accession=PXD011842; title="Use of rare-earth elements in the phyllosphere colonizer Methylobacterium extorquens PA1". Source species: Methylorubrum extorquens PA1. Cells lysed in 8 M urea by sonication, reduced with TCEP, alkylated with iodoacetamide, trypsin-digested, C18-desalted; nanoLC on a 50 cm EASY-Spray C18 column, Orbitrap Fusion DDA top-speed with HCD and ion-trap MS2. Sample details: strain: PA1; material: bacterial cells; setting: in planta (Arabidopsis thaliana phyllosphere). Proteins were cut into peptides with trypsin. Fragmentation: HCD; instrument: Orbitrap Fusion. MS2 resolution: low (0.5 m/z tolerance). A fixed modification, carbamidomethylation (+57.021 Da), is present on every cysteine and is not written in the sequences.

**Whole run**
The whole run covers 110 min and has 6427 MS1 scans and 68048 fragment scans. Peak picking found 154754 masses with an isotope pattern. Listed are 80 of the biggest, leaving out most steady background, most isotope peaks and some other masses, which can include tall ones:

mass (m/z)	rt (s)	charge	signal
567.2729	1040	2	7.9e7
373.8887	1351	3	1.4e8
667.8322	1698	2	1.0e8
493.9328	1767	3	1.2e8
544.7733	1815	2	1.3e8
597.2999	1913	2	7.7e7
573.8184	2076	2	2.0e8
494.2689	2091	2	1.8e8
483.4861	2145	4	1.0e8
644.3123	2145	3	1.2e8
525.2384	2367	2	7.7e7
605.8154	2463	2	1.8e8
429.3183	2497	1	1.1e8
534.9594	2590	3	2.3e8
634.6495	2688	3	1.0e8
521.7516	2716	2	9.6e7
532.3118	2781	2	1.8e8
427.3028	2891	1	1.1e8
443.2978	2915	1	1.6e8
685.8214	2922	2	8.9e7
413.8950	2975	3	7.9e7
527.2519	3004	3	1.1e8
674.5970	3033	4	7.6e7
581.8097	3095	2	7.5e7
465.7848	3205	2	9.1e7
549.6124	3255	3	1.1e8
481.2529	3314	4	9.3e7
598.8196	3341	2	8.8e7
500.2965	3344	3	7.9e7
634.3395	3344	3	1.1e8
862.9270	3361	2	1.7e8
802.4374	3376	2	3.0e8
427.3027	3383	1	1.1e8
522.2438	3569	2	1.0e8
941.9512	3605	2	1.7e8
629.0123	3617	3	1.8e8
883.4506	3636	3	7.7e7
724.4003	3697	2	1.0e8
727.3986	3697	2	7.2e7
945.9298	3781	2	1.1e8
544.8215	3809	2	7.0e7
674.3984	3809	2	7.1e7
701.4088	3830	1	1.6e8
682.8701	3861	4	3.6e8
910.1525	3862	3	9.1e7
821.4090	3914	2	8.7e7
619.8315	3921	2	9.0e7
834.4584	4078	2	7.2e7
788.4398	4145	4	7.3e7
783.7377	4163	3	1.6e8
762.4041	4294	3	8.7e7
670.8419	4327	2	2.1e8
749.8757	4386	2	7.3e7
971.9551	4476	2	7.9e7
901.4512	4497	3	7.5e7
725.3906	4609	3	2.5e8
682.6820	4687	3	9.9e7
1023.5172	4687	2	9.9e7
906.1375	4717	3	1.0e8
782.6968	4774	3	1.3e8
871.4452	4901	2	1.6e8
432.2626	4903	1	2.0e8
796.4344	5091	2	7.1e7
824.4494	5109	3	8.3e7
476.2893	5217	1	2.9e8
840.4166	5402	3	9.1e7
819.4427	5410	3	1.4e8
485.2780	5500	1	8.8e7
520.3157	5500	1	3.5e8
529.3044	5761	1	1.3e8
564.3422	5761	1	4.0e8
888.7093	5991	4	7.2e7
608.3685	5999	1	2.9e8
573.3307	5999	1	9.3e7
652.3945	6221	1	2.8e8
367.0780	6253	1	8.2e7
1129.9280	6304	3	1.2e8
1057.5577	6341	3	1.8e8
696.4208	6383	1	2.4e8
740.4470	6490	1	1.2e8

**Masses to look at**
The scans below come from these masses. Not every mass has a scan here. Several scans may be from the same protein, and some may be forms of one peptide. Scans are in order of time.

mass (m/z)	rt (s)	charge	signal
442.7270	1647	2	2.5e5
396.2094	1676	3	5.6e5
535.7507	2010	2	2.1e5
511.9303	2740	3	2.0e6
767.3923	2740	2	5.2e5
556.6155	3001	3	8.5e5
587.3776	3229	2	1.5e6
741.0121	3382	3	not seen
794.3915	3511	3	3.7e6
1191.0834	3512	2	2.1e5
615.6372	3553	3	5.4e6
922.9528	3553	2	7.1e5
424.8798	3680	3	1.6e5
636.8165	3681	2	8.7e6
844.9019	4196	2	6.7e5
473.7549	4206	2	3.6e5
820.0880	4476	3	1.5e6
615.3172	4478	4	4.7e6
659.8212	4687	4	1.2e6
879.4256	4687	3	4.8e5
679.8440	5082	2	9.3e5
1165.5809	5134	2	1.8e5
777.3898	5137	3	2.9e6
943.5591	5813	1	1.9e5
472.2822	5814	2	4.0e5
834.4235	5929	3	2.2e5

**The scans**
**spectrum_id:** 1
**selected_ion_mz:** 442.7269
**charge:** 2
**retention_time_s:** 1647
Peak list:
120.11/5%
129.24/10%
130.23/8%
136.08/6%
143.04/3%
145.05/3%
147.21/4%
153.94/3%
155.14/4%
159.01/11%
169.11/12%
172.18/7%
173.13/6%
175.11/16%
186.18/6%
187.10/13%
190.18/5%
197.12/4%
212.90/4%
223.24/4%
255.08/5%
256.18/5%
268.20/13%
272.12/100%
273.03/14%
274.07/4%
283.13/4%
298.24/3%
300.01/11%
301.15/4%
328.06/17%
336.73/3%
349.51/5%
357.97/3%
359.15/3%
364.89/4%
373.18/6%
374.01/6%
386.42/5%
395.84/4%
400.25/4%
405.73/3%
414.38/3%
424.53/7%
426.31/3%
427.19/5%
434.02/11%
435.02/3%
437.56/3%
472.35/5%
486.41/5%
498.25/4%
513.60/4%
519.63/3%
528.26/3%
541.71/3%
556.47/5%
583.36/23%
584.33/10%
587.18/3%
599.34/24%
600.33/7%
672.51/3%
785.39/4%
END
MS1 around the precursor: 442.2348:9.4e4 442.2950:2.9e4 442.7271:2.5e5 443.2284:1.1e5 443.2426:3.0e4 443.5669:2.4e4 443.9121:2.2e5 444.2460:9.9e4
ID: VSVPDDPR
Chance of being right: 99%
From: Glutathione S-transferase (BK022_04135, A0A1S1P8V9, Methylorubrum extorquens)
What each peak is:
mz,ion
159.01,a(2)
169.11,b(2)-H2O
175.11,y(1)
187.10,b(2)
268.20,b(3)-H2O
272.12,y(2)
300.01,y(5) 2+
434.02,prec-H2O 2+
498.25,b(5)
599.34,y(5)
600.33,y(5) iso1
785.39,y(7)

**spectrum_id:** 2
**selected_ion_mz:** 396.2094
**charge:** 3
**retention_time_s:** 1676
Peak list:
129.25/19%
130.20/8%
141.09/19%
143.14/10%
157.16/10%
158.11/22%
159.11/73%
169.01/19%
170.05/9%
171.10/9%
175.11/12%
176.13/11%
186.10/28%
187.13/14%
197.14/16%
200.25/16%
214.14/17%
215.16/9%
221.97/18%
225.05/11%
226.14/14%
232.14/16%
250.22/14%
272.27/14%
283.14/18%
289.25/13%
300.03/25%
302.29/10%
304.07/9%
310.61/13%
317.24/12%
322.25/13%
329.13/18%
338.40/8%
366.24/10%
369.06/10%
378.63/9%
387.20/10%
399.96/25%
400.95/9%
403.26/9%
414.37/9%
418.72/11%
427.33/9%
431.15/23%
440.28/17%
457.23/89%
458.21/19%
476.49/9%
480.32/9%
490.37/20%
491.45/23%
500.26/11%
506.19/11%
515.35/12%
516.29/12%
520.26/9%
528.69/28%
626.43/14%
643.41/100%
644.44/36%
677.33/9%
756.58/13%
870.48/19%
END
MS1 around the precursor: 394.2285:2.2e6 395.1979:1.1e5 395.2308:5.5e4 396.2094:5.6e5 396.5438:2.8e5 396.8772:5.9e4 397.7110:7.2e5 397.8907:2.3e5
ID: MGQNIWGRPK
Chance of being right: 99%
From: Small ribosomal subunit protein uS4 (rpsD, A9W966, Methylorubrum extorquens)
What each peak is:
mz,ion
159.11,immonium W
226.14,y(2)-H2O
322.25,y(5) 2+
378.63,y(6) 2+
431.15,b(4)
440.28,y(4)-NH3
457.23,y(4)
458.21,y(4) iso1
500.26,y(8) 2+
643.41,y(5)
644.44,y(5) iso1
870.48,y(7)

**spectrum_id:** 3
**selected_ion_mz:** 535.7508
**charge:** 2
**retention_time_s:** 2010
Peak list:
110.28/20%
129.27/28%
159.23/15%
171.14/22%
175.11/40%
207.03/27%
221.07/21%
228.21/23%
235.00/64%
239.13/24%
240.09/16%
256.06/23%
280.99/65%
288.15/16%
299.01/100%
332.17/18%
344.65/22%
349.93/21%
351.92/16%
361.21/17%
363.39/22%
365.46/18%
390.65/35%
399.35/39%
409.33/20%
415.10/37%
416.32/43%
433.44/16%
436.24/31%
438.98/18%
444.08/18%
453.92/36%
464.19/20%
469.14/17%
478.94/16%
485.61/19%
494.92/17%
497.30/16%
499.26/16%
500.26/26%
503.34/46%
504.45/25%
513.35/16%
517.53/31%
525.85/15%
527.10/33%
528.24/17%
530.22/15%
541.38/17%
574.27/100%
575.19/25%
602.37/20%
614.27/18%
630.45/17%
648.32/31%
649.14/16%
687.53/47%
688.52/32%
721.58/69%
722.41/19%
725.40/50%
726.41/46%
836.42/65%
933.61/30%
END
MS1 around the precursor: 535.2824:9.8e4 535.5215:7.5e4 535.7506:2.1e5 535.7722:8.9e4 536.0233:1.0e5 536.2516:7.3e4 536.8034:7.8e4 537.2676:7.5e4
ID: M(ox)SDFGTQLR
Chance of being right: 99%
From: Small ribosomal subunit protein uS4 (rpsD, A9W966, Methylorubrum extorquens)
What each peak is:
mz,ion
175.11,y(1)
207.03,a(2)
235.00,b(2)
288.15,y(2)
332.17,b(3)-H2O
349.93,b(3)
361.21,y(6) 2+
416.32,y(3)
497.30,b(4)
499.26,y(4)-H2O
500.26,y(4)-NH3
517.53,y(4)
527.10,prec-H2O 2+
574.27,y(5)
575.19,y(5) iso1
721.58,y(6)
722.41,y(6) iso1
836.42,y(7)

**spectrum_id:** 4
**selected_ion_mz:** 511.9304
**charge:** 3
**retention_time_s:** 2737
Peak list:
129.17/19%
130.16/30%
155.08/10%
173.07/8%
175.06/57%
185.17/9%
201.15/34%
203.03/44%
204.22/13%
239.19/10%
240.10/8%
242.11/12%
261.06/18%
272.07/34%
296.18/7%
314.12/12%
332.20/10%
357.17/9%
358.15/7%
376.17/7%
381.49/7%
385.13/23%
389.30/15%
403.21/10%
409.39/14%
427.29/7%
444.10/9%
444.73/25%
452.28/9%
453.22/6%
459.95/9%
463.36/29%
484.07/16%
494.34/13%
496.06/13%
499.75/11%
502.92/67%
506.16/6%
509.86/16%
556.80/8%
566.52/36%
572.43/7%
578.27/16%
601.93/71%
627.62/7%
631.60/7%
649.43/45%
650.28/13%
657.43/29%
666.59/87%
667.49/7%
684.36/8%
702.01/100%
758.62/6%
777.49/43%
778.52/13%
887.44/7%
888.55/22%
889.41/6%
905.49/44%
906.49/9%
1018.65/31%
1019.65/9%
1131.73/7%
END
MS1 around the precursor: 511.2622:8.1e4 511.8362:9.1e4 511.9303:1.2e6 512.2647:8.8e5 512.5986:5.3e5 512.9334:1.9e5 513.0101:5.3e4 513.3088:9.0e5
ID: MAEALIQKADAMGGK
Chance of being right: 99%
From: CoA ester lyase (mclA, P71503, Methylorubrum extorquens)
What each peak is:
mz,ion
129.17,y(1)-H2O
130.16,y(1)-NH3
175.06,a(2)
185.17,b(2)-H2O
203.03,b(2)
261.06,y(3)
314.12,b(3)-H2O
332.20,b(3)
385.13,b(4)-H2O
389.30,y(8) 2+
403.21,b(4)
463.36,y(5)
506.16,prec-H2O 3+
509.86,y(10) 2+
566.52,y(11) 2+
578.27,y(6)
601.93,y(12) 2+
649.43,y(7)
650.28,y(7) iso1
666.59,y(13) 2+
702.01,y(14) 2+
777.49,y(8)
778.52,y(8) iso1
887.44,y(9)-H2O
905.49,y(9)
906.49,y(9) iso1
1018.65,y(10)
1019.65,y(10) iso1
1131.73,y(11)

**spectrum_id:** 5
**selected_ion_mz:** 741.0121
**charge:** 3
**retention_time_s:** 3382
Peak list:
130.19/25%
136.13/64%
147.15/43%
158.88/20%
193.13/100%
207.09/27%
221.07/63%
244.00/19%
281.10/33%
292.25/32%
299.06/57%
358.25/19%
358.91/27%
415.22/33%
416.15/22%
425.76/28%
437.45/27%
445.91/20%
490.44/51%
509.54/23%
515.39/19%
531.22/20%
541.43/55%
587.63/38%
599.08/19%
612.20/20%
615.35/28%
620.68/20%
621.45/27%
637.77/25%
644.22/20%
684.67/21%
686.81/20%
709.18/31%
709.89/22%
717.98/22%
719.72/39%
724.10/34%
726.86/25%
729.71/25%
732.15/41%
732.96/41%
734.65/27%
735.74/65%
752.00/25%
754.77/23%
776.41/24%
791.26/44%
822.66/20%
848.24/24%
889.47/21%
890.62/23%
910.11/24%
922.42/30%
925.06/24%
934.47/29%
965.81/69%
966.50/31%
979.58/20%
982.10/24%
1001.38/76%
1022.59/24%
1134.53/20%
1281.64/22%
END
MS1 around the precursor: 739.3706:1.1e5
ID: GYASFDYHVSDYREGDLVK
Chance of being right: 99%
From: Elongation factor 4 (lepA, B7KR78, Methylorubrum extorquens)
What each peak is:
mz,ion
130.19,y(1)-NH3
136.13,immonium Y
147.15,y(1)
193.13,a(2)
221.07,b(2)
292.25,b(3)
490.44,y(8) 2+
531.22,y(5)
615.35,y(15) 3+
644.22,y(16) 3+
709.18,y(12) 2+
776.41,a(7)
791.26,y(13) 2+
848.24,y(14) 2+
922.42,y(15) 2+
965.81,y(16) 2+
979.58,y(8)
1001.38,y(17) 2+

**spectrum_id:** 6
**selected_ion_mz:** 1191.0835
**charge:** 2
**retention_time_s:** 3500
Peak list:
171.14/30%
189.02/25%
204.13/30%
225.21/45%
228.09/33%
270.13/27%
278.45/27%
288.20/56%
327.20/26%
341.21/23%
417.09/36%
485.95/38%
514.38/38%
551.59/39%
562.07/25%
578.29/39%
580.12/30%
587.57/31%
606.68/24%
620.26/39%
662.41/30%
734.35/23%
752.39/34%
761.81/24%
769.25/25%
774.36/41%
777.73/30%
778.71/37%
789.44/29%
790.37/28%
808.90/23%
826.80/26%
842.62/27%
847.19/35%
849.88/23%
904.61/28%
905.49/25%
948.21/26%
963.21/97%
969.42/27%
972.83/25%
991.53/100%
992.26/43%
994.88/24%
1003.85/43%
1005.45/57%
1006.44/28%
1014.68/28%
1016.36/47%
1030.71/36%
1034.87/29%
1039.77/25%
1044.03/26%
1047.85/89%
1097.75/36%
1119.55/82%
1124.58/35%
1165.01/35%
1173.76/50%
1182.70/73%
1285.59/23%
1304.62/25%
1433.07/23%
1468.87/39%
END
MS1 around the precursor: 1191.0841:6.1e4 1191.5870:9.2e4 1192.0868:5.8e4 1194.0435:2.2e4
ID: STVIGGVNADYSVLTDKDEAGNR
Chance of being right: 90%
From: CoA ester lyase (mclA, P71503, Methylorubrum extorquens)
What each peak is:
mz,ion
171.14,b(2)-H2O
189.02,b(2)
270.13,b(3)-H2O
288.20,b(3)
417.09,y(4)
734.35,y(13) 2+
789.44,y(7)
904.61,y(8)
1005.45,y(9)
1006.44,y(9) iso1
1047.85,y(20) 2+
1304.62,y(12)

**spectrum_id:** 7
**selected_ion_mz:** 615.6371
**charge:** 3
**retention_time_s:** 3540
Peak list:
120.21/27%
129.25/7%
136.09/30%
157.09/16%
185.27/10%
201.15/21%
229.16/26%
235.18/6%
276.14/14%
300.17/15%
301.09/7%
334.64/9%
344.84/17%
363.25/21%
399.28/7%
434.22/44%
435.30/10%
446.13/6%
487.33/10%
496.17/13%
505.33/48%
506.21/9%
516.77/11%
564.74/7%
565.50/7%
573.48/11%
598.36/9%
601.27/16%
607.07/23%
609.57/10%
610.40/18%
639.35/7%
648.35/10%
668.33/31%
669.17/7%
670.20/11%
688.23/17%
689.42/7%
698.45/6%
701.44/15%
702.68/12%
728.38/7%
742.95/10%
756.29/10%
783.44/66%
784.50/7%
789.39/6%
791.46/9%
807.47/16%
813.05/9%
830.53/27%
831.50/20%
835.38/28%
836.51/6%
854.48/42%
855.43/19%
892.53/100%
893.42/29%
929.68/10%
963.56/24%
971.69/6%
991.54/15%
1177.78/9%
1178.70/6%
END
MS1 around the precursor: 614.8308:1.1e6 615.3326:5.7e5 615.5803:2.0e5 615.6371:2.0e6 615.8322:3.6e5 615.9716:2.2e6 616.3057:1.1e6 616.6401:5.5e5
ID: RLEAMSFGVADYAASTR
Chance of being right: 99%
From: CoA ester lyase (mclA, P71503, Methylorubrum extorquens)
What each peak is:
mz,ion
120.21,immonium F
129.25,a(1)
136.09,immonium Y
157.09,y(1)-H2O
276.14,y(2)
344.84,b(6) 2+
363.25,y(3)
399.28,b(3)
434.22,y(4)
435.30,y(4) iso1
487.33,y(5)-H2O or b(9)-H2O 2+
496.17,b(9) 2+
505.33,y(5)
506.21,y(5) iso1
601.27,b(5)
668.33,y(6)
669.17,y(6) iso1
688.23,b(6) or y(13) 2+
783.44,y(7)
784.50,y(7) iso1
807.47,a(7)
835.38,b(7)
836.51,b(7) iso1
854.48,y(8)
855.43,y(8) iso1
892.53,b(8)
893.42,b(8) iso1
991.54,b(9)
1177.78,b(11)
1178.70,b(11) iso1

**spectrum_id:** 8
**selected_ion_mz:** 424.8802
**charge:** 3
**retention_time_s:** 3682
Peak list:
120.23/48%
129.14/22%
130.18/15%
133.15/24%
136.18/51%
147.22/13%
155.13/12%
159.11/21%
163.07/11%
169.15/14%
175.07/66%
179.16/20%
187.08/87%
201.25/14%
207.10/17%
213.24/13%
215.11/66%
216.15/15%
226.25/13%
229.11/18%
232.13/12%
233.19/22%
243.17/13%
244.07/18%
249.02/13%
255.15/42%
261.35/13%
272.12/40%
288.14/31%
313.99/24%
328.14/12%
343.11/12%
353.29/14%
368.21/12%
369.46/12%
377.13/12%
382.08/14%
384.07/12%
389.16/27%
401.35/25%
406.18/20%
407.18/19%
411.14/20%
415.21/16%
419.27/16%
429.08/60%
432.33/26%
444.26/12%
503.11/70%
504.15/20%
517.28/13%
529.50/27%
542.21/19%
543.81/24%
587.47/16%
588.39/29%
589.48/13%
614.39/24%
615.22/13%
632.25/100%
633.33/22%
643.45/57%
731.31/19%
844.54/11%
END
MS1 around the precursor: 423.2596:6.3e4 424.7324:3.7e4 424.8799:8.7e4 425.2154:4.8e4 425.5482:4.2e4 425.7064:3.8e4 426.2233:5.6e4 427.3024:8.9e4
ID: DVVDIVEACPR
Chance of being right: 99%
From: CoA ester lyase (mclA, P71503, Methylorubrum extorquens)
What each peak is:
mz,ion
175.07,y(1)
187.08,a(2)
215.11,b(2)
272.12,y(2)
313.99,b(3)
411.14,b(4)-H2O
429.08,b(4)
432.33,y(3)
503.11,y(4)
504.15,y(4) iso1
542.21,b(5)
632.25,y(5)
633.33,y(5) iso1
731.31,y(6)
844.54,y(7)

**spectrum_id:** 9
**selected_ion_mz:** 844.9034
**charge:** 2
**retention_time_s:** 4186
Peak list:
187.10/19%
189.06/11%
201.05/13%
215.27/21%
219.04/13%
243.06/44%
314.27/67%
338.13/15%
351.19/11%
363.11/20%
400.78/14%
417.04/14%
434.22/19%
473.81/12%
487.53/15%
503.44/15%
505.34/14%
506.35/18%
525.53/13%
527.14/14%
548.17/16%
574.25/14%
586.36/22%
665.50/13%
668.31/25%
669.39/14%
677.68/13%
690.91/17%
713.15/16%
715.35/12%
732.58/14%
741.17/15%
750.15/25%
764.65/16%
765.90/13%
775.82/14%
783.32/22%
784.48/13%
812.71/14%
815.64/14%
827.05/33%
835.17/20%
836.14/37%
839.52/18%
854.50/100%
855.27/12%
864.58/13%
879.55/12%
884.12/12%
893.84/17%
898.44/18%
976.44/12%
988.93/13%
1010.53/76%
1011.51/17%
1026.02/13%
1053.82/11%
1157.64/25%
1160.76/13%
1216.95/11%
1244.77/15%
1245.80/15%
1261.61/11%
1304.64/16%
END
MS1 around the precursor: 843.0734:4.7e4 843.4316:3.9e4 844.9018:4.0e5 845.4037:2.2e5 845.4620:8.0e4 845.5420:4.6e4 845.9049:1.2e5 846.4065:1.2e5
Relative to scan 7, the neutral mass is about 156.10 Da lighter. The peaks in common include that scan's y(3), y(4), y(5), y(6), y(7) and y(8). Moved by the same mass: scan 7's b(3) to 243.06 (b(2) here).
ID: LEAMSFGVADYAASTR
Chance of being right: 99%
From: CoA ester lyase (mclA, P71503, Methylorubrum extorquens)
What each peak is:
mz,ion
215.27,a(2)
243.06,b(2)
314.27,b(3)
363.11,y(3)
434.22,y(4)
505.34,y(5)
668.31,y(6)
669.39,y(6) iso1
783.32,y(7)
784.48,y(7) iso1
836.14,prec-H2O 2+
854.50,y(8)
1010.53,y(10)
1011.51,y(10) iso1
1157.64,y(11)
1244.77,y(12)
1245.80,y(12) iso1

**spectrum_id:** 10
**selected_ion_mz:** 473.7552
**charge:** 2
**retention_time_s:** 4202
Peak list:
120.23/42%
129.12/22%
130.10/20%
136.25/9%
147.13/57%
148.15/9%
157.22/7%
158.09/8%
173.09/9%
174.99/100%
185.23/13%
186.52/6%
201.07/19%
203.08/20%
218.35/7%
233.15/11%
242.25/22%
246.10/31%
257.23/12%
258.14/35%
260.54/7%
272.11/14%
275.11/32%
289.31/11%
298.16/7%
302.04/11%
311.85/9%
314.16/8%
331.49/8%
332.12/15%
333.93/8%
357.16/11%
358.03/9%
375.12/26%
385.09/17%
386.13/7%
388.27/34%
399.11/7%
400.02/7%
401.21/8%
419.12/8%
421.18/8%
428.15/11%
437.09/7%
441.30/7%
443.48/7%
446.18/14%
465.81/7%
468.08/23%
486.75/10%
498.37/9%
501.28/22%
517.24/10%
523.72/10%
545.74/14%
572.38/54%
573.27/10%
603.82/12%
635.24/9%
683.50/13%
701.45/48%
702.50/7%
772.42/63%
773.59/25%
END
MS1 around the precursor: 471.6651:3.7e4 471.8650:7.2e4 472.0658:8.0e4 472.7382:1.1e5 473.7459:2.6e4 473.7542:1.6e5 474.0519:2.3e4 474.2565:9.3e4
ID: (carb)-MAEALIQK
Chance of being right: 85%
From: CoA ester lyase (mclA, P71503, Methylorubrum extorquens)
What each peak is:
mz,ion
129.12,y(1)-H2O
147.13,y(1)
174.99,b(1)
246.10,b(2)
257.23,y(2)-H2O
258.14,y(2)-NH3
275.11,y(2)
357.16,b(3)-H2O
375.12,b(3)
388.27,y(3)
428.15,b(4)-H2O
446.18,b(4)
501.28,y(4)
572.38,y(5)
573.27,y(5) iso1
701.45,y(6)
702.50,y(6) iso1
772.42,y(7)
773.59,y(7) iso1

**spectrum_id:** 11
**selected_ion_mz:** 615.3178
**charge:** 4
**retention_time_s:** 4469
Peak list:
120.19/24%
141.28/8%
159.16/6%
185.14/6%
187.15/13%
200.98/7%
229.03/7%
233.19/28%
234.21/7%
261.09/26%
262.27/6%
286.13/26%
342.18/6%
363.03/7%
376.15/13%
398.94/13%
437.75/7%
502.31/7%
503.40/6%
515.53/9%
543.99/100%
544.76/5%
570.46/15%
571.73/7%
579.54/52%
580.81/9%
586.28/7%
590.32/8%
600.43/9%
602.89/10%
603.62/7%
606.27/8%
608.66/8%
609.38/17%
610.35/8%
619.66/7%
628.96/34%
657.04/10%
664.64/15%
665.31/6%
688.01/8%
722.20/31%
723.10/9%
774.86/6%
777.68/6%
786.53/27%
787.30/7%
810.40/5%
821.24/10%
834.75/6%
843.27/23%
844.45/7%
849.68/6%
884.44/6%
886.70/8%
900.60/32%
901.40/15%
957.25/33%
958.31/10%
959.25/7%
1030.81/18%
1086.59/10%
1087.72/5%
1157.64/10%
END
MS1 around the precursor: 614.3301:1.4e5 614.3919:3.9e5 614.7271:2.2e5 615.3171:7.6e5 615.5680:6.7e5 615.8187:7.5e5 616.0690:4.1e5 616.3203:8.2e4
ID: ADVIFLDLEDAVAPDDKEQARK
Chance of being right: 99%
From: CoA ester lyase (mclA, P71503, Methylorubrum extorquens)
What each peak is:
mz,ion
120.19,immonium F
159.16,a(2)
187.15,b(2)
286.13,b(3)
502.31,y(4)
543.99,y(9) 2+
579.54,y(10) 2+
628.96,y(11) 2+
664.64,y(12) 2+
722.20,y(13) 2+
786.53,y(14) 2+
843.27,y(15) 2+
900.60,y(16) 2+
957.25,y(17) 2+
1030.81,y(18) 2+
1086.59,y(9)
1087.72,y(9) iso1
1157.64,y(10)

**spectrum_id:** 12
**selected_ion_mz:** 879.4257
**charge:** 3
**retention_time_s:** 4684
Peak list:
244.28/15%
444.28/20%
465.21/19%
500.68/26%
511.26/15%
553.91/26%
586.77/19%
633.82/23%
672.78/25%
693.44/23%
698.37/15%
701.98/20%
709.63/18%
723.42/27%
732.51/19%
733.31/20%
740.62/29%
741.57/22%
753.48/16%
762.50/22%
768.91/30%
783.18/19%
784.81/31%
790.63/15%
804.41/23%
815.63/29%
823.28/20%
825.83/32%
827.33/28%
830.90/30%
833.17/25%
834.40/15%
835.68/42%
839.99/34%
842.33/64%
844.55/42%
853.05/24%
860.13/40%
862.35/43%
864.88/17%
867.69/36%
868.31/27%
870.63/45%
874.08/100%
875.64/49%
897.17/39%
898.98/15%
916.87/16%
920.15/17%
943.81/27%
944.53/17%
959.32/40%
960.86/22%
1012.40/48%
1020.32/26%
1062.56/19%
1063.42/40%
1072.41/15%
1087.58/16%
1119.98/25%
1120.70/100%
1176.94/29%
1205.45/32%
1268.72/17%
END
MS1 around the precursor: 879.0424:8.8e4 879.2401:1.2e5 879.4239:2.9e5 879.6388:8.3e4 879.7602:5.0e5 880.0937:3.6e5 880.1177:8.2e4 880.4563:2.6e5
ID: INGLDTHYMYRDVVDIVEACPR
Chance of being right: 90%
From: CoA ester lyase (mclA, P71503, Methylorubrum extorquens)
What each peak is:
mz,ion
723.42,a(7)
733.31,b(7)-H2O
740.62,b(12) 2+
784.81,y(19) 3+
827.33,y(7)-NH3
844.55,y(7)
853.05,y(14)-H2O 2+
862.35,y(14) 2+
897.17,b(15) 2+
943.81,y(15) 2+
944.53,b(16)-H2O 2+
959.32,y(8)
1012.40,y(16) 2+
1062.56,y(17) 2+
1119.98,y(18) 2+
1176.94,y(19) 2+
1205.45,y(20) 2+

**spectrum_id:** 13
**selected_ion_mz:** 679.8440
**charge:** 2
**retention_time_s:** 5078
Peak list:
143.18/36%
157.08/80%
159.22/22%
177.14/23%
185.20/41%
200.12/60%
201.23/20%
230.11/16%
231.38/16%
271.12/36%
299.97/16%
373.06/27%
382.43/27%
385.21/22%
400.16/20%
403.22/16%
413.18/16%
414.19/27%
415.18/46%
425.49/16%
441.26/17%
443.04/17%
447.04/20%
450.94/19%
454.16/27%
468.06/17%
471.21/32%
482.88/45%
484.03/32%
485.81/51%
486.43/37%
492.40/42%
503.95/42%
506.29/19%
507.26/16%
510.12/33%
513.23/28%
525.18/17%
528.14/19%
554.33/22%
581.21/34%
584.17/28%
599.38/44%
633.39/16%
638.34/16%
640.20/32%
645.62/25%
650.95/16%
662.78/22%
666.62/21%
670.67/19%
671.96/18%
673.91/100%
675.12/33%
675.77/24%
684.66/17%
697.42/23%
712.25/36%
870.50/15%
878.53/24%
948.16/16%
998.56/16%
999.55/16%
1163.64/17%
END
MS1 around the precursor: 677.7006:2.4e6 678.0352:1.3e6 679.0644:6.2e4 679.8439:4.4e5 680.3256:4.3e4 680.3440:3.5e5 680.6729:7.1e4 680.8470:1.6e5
ID: AIDDALLAEAQAAS
Chance of being right: 99%
From: Glutathione S-transferase (BK022_04135, A0A1S1P8V9, Methylorubrum extorquens)
What each peak is:
mz,ion
157.08,a(2)
177.14,y(2)
185.20,b(2)
230.11,y(3)-H2O
299.97,b(3)
415.18,b(4)
447.04,y(5)
486.43,b(5)
581.21,b(6)-H2O
599.38,b(6)
712.25,b(7)

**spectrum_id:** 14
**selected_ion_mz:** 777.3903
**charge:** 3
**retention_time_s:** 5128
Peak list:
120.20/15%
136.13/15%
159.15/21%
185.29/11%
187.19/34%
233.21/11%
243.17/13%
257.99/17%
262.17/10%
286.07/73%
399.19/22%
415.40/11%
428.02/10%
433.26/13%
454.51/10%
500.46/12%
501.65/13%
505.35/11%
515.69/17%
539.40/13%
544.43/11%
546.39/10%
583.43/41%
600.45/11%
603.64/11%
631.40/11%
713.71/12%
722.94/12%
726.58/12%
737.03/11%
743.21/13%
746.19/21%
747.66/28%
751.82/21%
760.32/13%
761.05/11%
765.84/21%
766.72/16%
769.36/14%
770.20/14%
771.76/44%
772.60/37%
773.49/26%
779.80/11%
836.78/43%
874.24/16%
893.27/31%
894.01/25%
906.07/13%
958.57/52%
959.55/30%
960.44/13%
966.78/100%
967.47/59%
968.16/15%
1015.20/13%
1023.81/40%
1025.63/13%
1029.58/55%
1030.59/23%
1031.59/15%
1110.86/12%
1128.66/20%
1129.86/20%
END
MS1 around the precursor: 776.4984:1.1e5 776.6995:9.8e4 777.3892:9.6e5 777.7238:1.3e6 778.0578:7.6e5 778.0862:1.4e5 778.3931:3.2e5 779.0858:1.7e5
Relative to scan 11, the neutral mass is about 128.09 Da lighter. The peaks in common include scan 11's b(2) and b(3). Shifted by that mass, divided by the ion's charge: scan 11's y(9) to 958.57 (y(8) here), y(10) to 1029.58 (y(9) here), y(12) 2+ to 600.45 (y(11) 2+ here), y(16) 2+ to 836.78 (y(15) 2+ here), y(17) 2+ to 893.27 (y(16) 2+ here).
ID: ADVIFLDLEDAVAPDDKEQAR
Chance of being right: 99%
From: CoA ester lyase (mclA, P71503, Methylorubrum extorquens)
What each peak is:
mz,ion
120.20,immonium F
159.15,a(2)
187.19,b(2)
286.07,b(3)
399.19,b(4)
546.39,b(5)
600.45,y(11) 2+
631.40,y(5)
726.58,b(14)-H2O 2+
771.76,prec-H2O 3+
836.78,y(15) 2+
893.27,y(16) 2+
958.57,y(8)
959.55,y(8) iso1
966.78,y(17) 2+
1029.58,y(9)
1030.59,y(9) iso1
1128.66,y(10)

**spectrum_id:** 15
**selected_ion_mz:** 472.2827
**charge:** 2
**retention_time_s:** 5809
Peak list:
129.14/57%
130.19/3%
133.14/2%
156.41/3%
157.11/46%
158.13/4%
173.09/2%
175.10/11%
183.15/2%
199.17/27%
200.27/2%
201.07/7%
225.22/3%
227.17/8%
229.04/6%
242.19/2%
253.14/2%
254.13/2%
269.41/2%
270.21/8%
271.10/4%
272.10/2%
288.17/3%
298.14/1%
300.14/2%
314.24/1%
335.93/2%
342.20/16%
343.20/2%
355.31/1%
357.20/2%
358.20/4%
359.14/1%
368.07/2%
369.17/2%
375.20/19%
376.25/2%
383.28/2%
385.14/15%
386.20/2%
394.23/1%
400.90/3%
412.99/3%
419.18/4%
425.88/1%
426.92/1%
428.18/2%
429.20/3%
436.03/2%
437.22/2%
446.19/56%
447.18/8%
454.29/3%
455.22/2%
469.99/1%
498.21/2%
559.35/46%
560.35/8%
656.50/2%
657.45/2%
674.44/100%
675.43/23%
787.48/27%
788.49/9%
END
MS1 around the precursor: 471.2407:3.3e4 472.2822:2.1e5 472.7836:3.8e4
ID: (carb)-LIDIASIR
Chance of being right: 85%
From: CoA ester lyase (mclA, P71503, Methylorubrum extorquens)
What each peak is:
mz,ion
129.14,a(1)
157.11,b(1)
175.10,y(1)
253.14,b(2)-NH3
288.17,y(2)
358.20,y(3)-NH3
359.14,y(3)-NH3 iso1
375.20,y(3)
376.25,y(3) iso1
385.14,b(3)
386.20,b(3) iso1
429.20,y(4)-NH3
446.19,y(4)
447.18,y(4) iso1
498.21,b(4)
559.35,y(5)
560.35,y(5) iso1
674.44,y(6)
675.43,y(6) iso1
787.48,y(7)
788.49,y(7) iso1

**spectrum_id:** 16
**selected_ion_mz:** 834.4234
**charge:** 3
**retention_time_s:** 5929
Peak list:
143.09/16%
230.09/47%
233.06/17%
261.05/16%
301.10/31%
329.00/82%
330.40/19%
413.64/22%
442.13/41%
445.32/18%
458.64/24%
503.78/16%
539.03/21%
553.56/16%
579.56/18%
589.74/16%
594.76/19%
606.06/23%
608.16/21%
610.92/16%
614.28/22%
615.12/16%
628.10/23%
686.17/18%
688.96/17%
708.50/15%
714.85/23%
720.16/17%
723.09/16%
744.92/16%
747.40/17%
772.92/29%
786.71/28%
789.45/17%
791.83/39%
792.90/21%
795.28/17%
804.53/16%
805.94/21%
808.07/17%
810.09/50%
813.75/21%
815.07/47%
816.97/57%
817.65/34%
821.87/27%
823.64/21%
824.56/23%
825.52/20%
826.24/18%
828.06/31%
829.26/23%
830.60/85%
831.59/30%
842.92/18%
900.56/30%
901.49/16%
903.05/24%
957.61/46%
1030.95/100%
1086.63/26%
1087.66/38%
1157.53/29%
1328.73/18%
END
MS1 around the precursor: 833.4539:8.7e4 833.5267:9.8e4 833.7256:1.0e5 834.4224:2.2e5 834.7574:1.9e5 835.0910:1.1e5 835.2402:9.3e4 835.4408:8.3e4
ID: (carb)-ADVIFLDLEDAVAPDDKEQARK
Chance of being right: 40%
From: CoA ester lyase (mclA, P71503, Methylorubrum extorquens), if the peptide is right
What each peak is:
mz,ion
230.09,b(2)
301.10,a(3)
329.00,b(3)
442.13,b(4)
614.28,y(5)-NH3 or b(11)-H2O 2+
708.50,b(13) 2+
786.71,y(14) 2+
842.92,y(15) 2+
900.56,y(16) 2+
1030.95,y(18) 2+
1086.63,y(9)
1157.53,y(10)

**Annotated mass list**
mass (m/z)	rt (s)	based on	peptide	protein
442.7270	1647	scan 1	VSVPDDPR	Glutathione S-transferase (A0A1S1P8V9)
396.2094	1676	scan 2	MGQNIWGRPK	rpsD
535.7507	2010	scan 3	M(ox)SDFGTQLR	rpsD
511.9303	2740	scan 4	MAEALIQKADAMGGK	mclA
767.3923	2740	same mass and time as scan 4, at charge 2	MAEALIQKADAMGGK	mclA
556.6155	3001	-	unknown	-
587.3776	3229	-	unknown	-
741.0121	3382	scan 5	GYASFDYHVSDYREGDLVK	lepA
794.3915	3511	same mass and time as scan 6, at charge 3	STVIGGVNADYSVLTDKDEAGNR	mclA
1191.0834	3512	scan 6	STVIGGVNADYSVLTDKDEAGNR	mclA
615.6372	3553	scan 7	RLEAMSFGVADYAASTR	mclA
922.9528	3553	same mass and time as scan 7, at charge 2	RLEAMSFGVADYAASTR	mclA
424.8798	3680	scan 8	DVVDIVEACPR	mclA
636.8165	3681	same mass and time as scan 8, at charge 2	DVVDIVEACPR	mclA
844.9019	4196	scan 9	LEAMSFGVADYAASTR	mclA
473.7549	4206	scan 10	(carb)-MAEALIQK	mclA
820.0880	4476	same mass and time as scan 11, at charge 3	ADVIFLDLEDAVAPDDKEQARK	mclA
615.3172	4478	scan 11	ADVIFLDLEDAVAPDDKEQARK	mclA
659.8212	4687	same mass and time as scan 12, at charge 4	INGLDTHYMYRDVVDIVEACPR	mclA
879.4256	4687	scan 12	INGLDTHYMYRDVVDIVEACPR	mclA
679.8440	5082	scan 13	AIDDALLAEAQAAS	Glutathione S-transferase (A0A1S1P8V9)
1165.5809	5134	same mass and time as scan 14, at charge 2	ADVIFLDLEDAVAPDDKEQAR	mclA
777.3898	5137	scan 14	ADVIFLDLEDAVAPDDKEQAR	mclA
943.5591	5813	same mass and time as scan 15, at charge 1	(carb)-LIDIASIR	mclA
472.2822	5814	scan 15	(carb)-LIDIASIR	mclA
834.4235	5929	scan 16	(carb)-ADVIFLDLEDAVAPDDKEQARK (only a guess)	mclA, if the peptide is right

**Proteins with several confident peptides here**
- Scans 1 and 13: 2 peptides of Glutathione S-transferase (BK022_04135, A0A1S1P8V9, Methylorubrum extorquens). These scans cover residues 117-124 and 200-213 of its 213 residues.
- Scans 2 and 3: 2 peptides of Small ribosomal subunit protein uS4 (rpsD, A9W966, Methylorubrum extorquens). These scans cover residues 15-24 and 45-53 of its 205 residues.
- Scans 4, 6, 7, 8, 9, 10, 11, 12, 14 and 15: 10 peptides of CoA ester lyase (mclA, P71503, Methylorubrum extorquens). These scans cover residues 36-57, 77-98, 157-173, 176-198 and 302-324 of its 324 residues. Scan 16 may belong here too.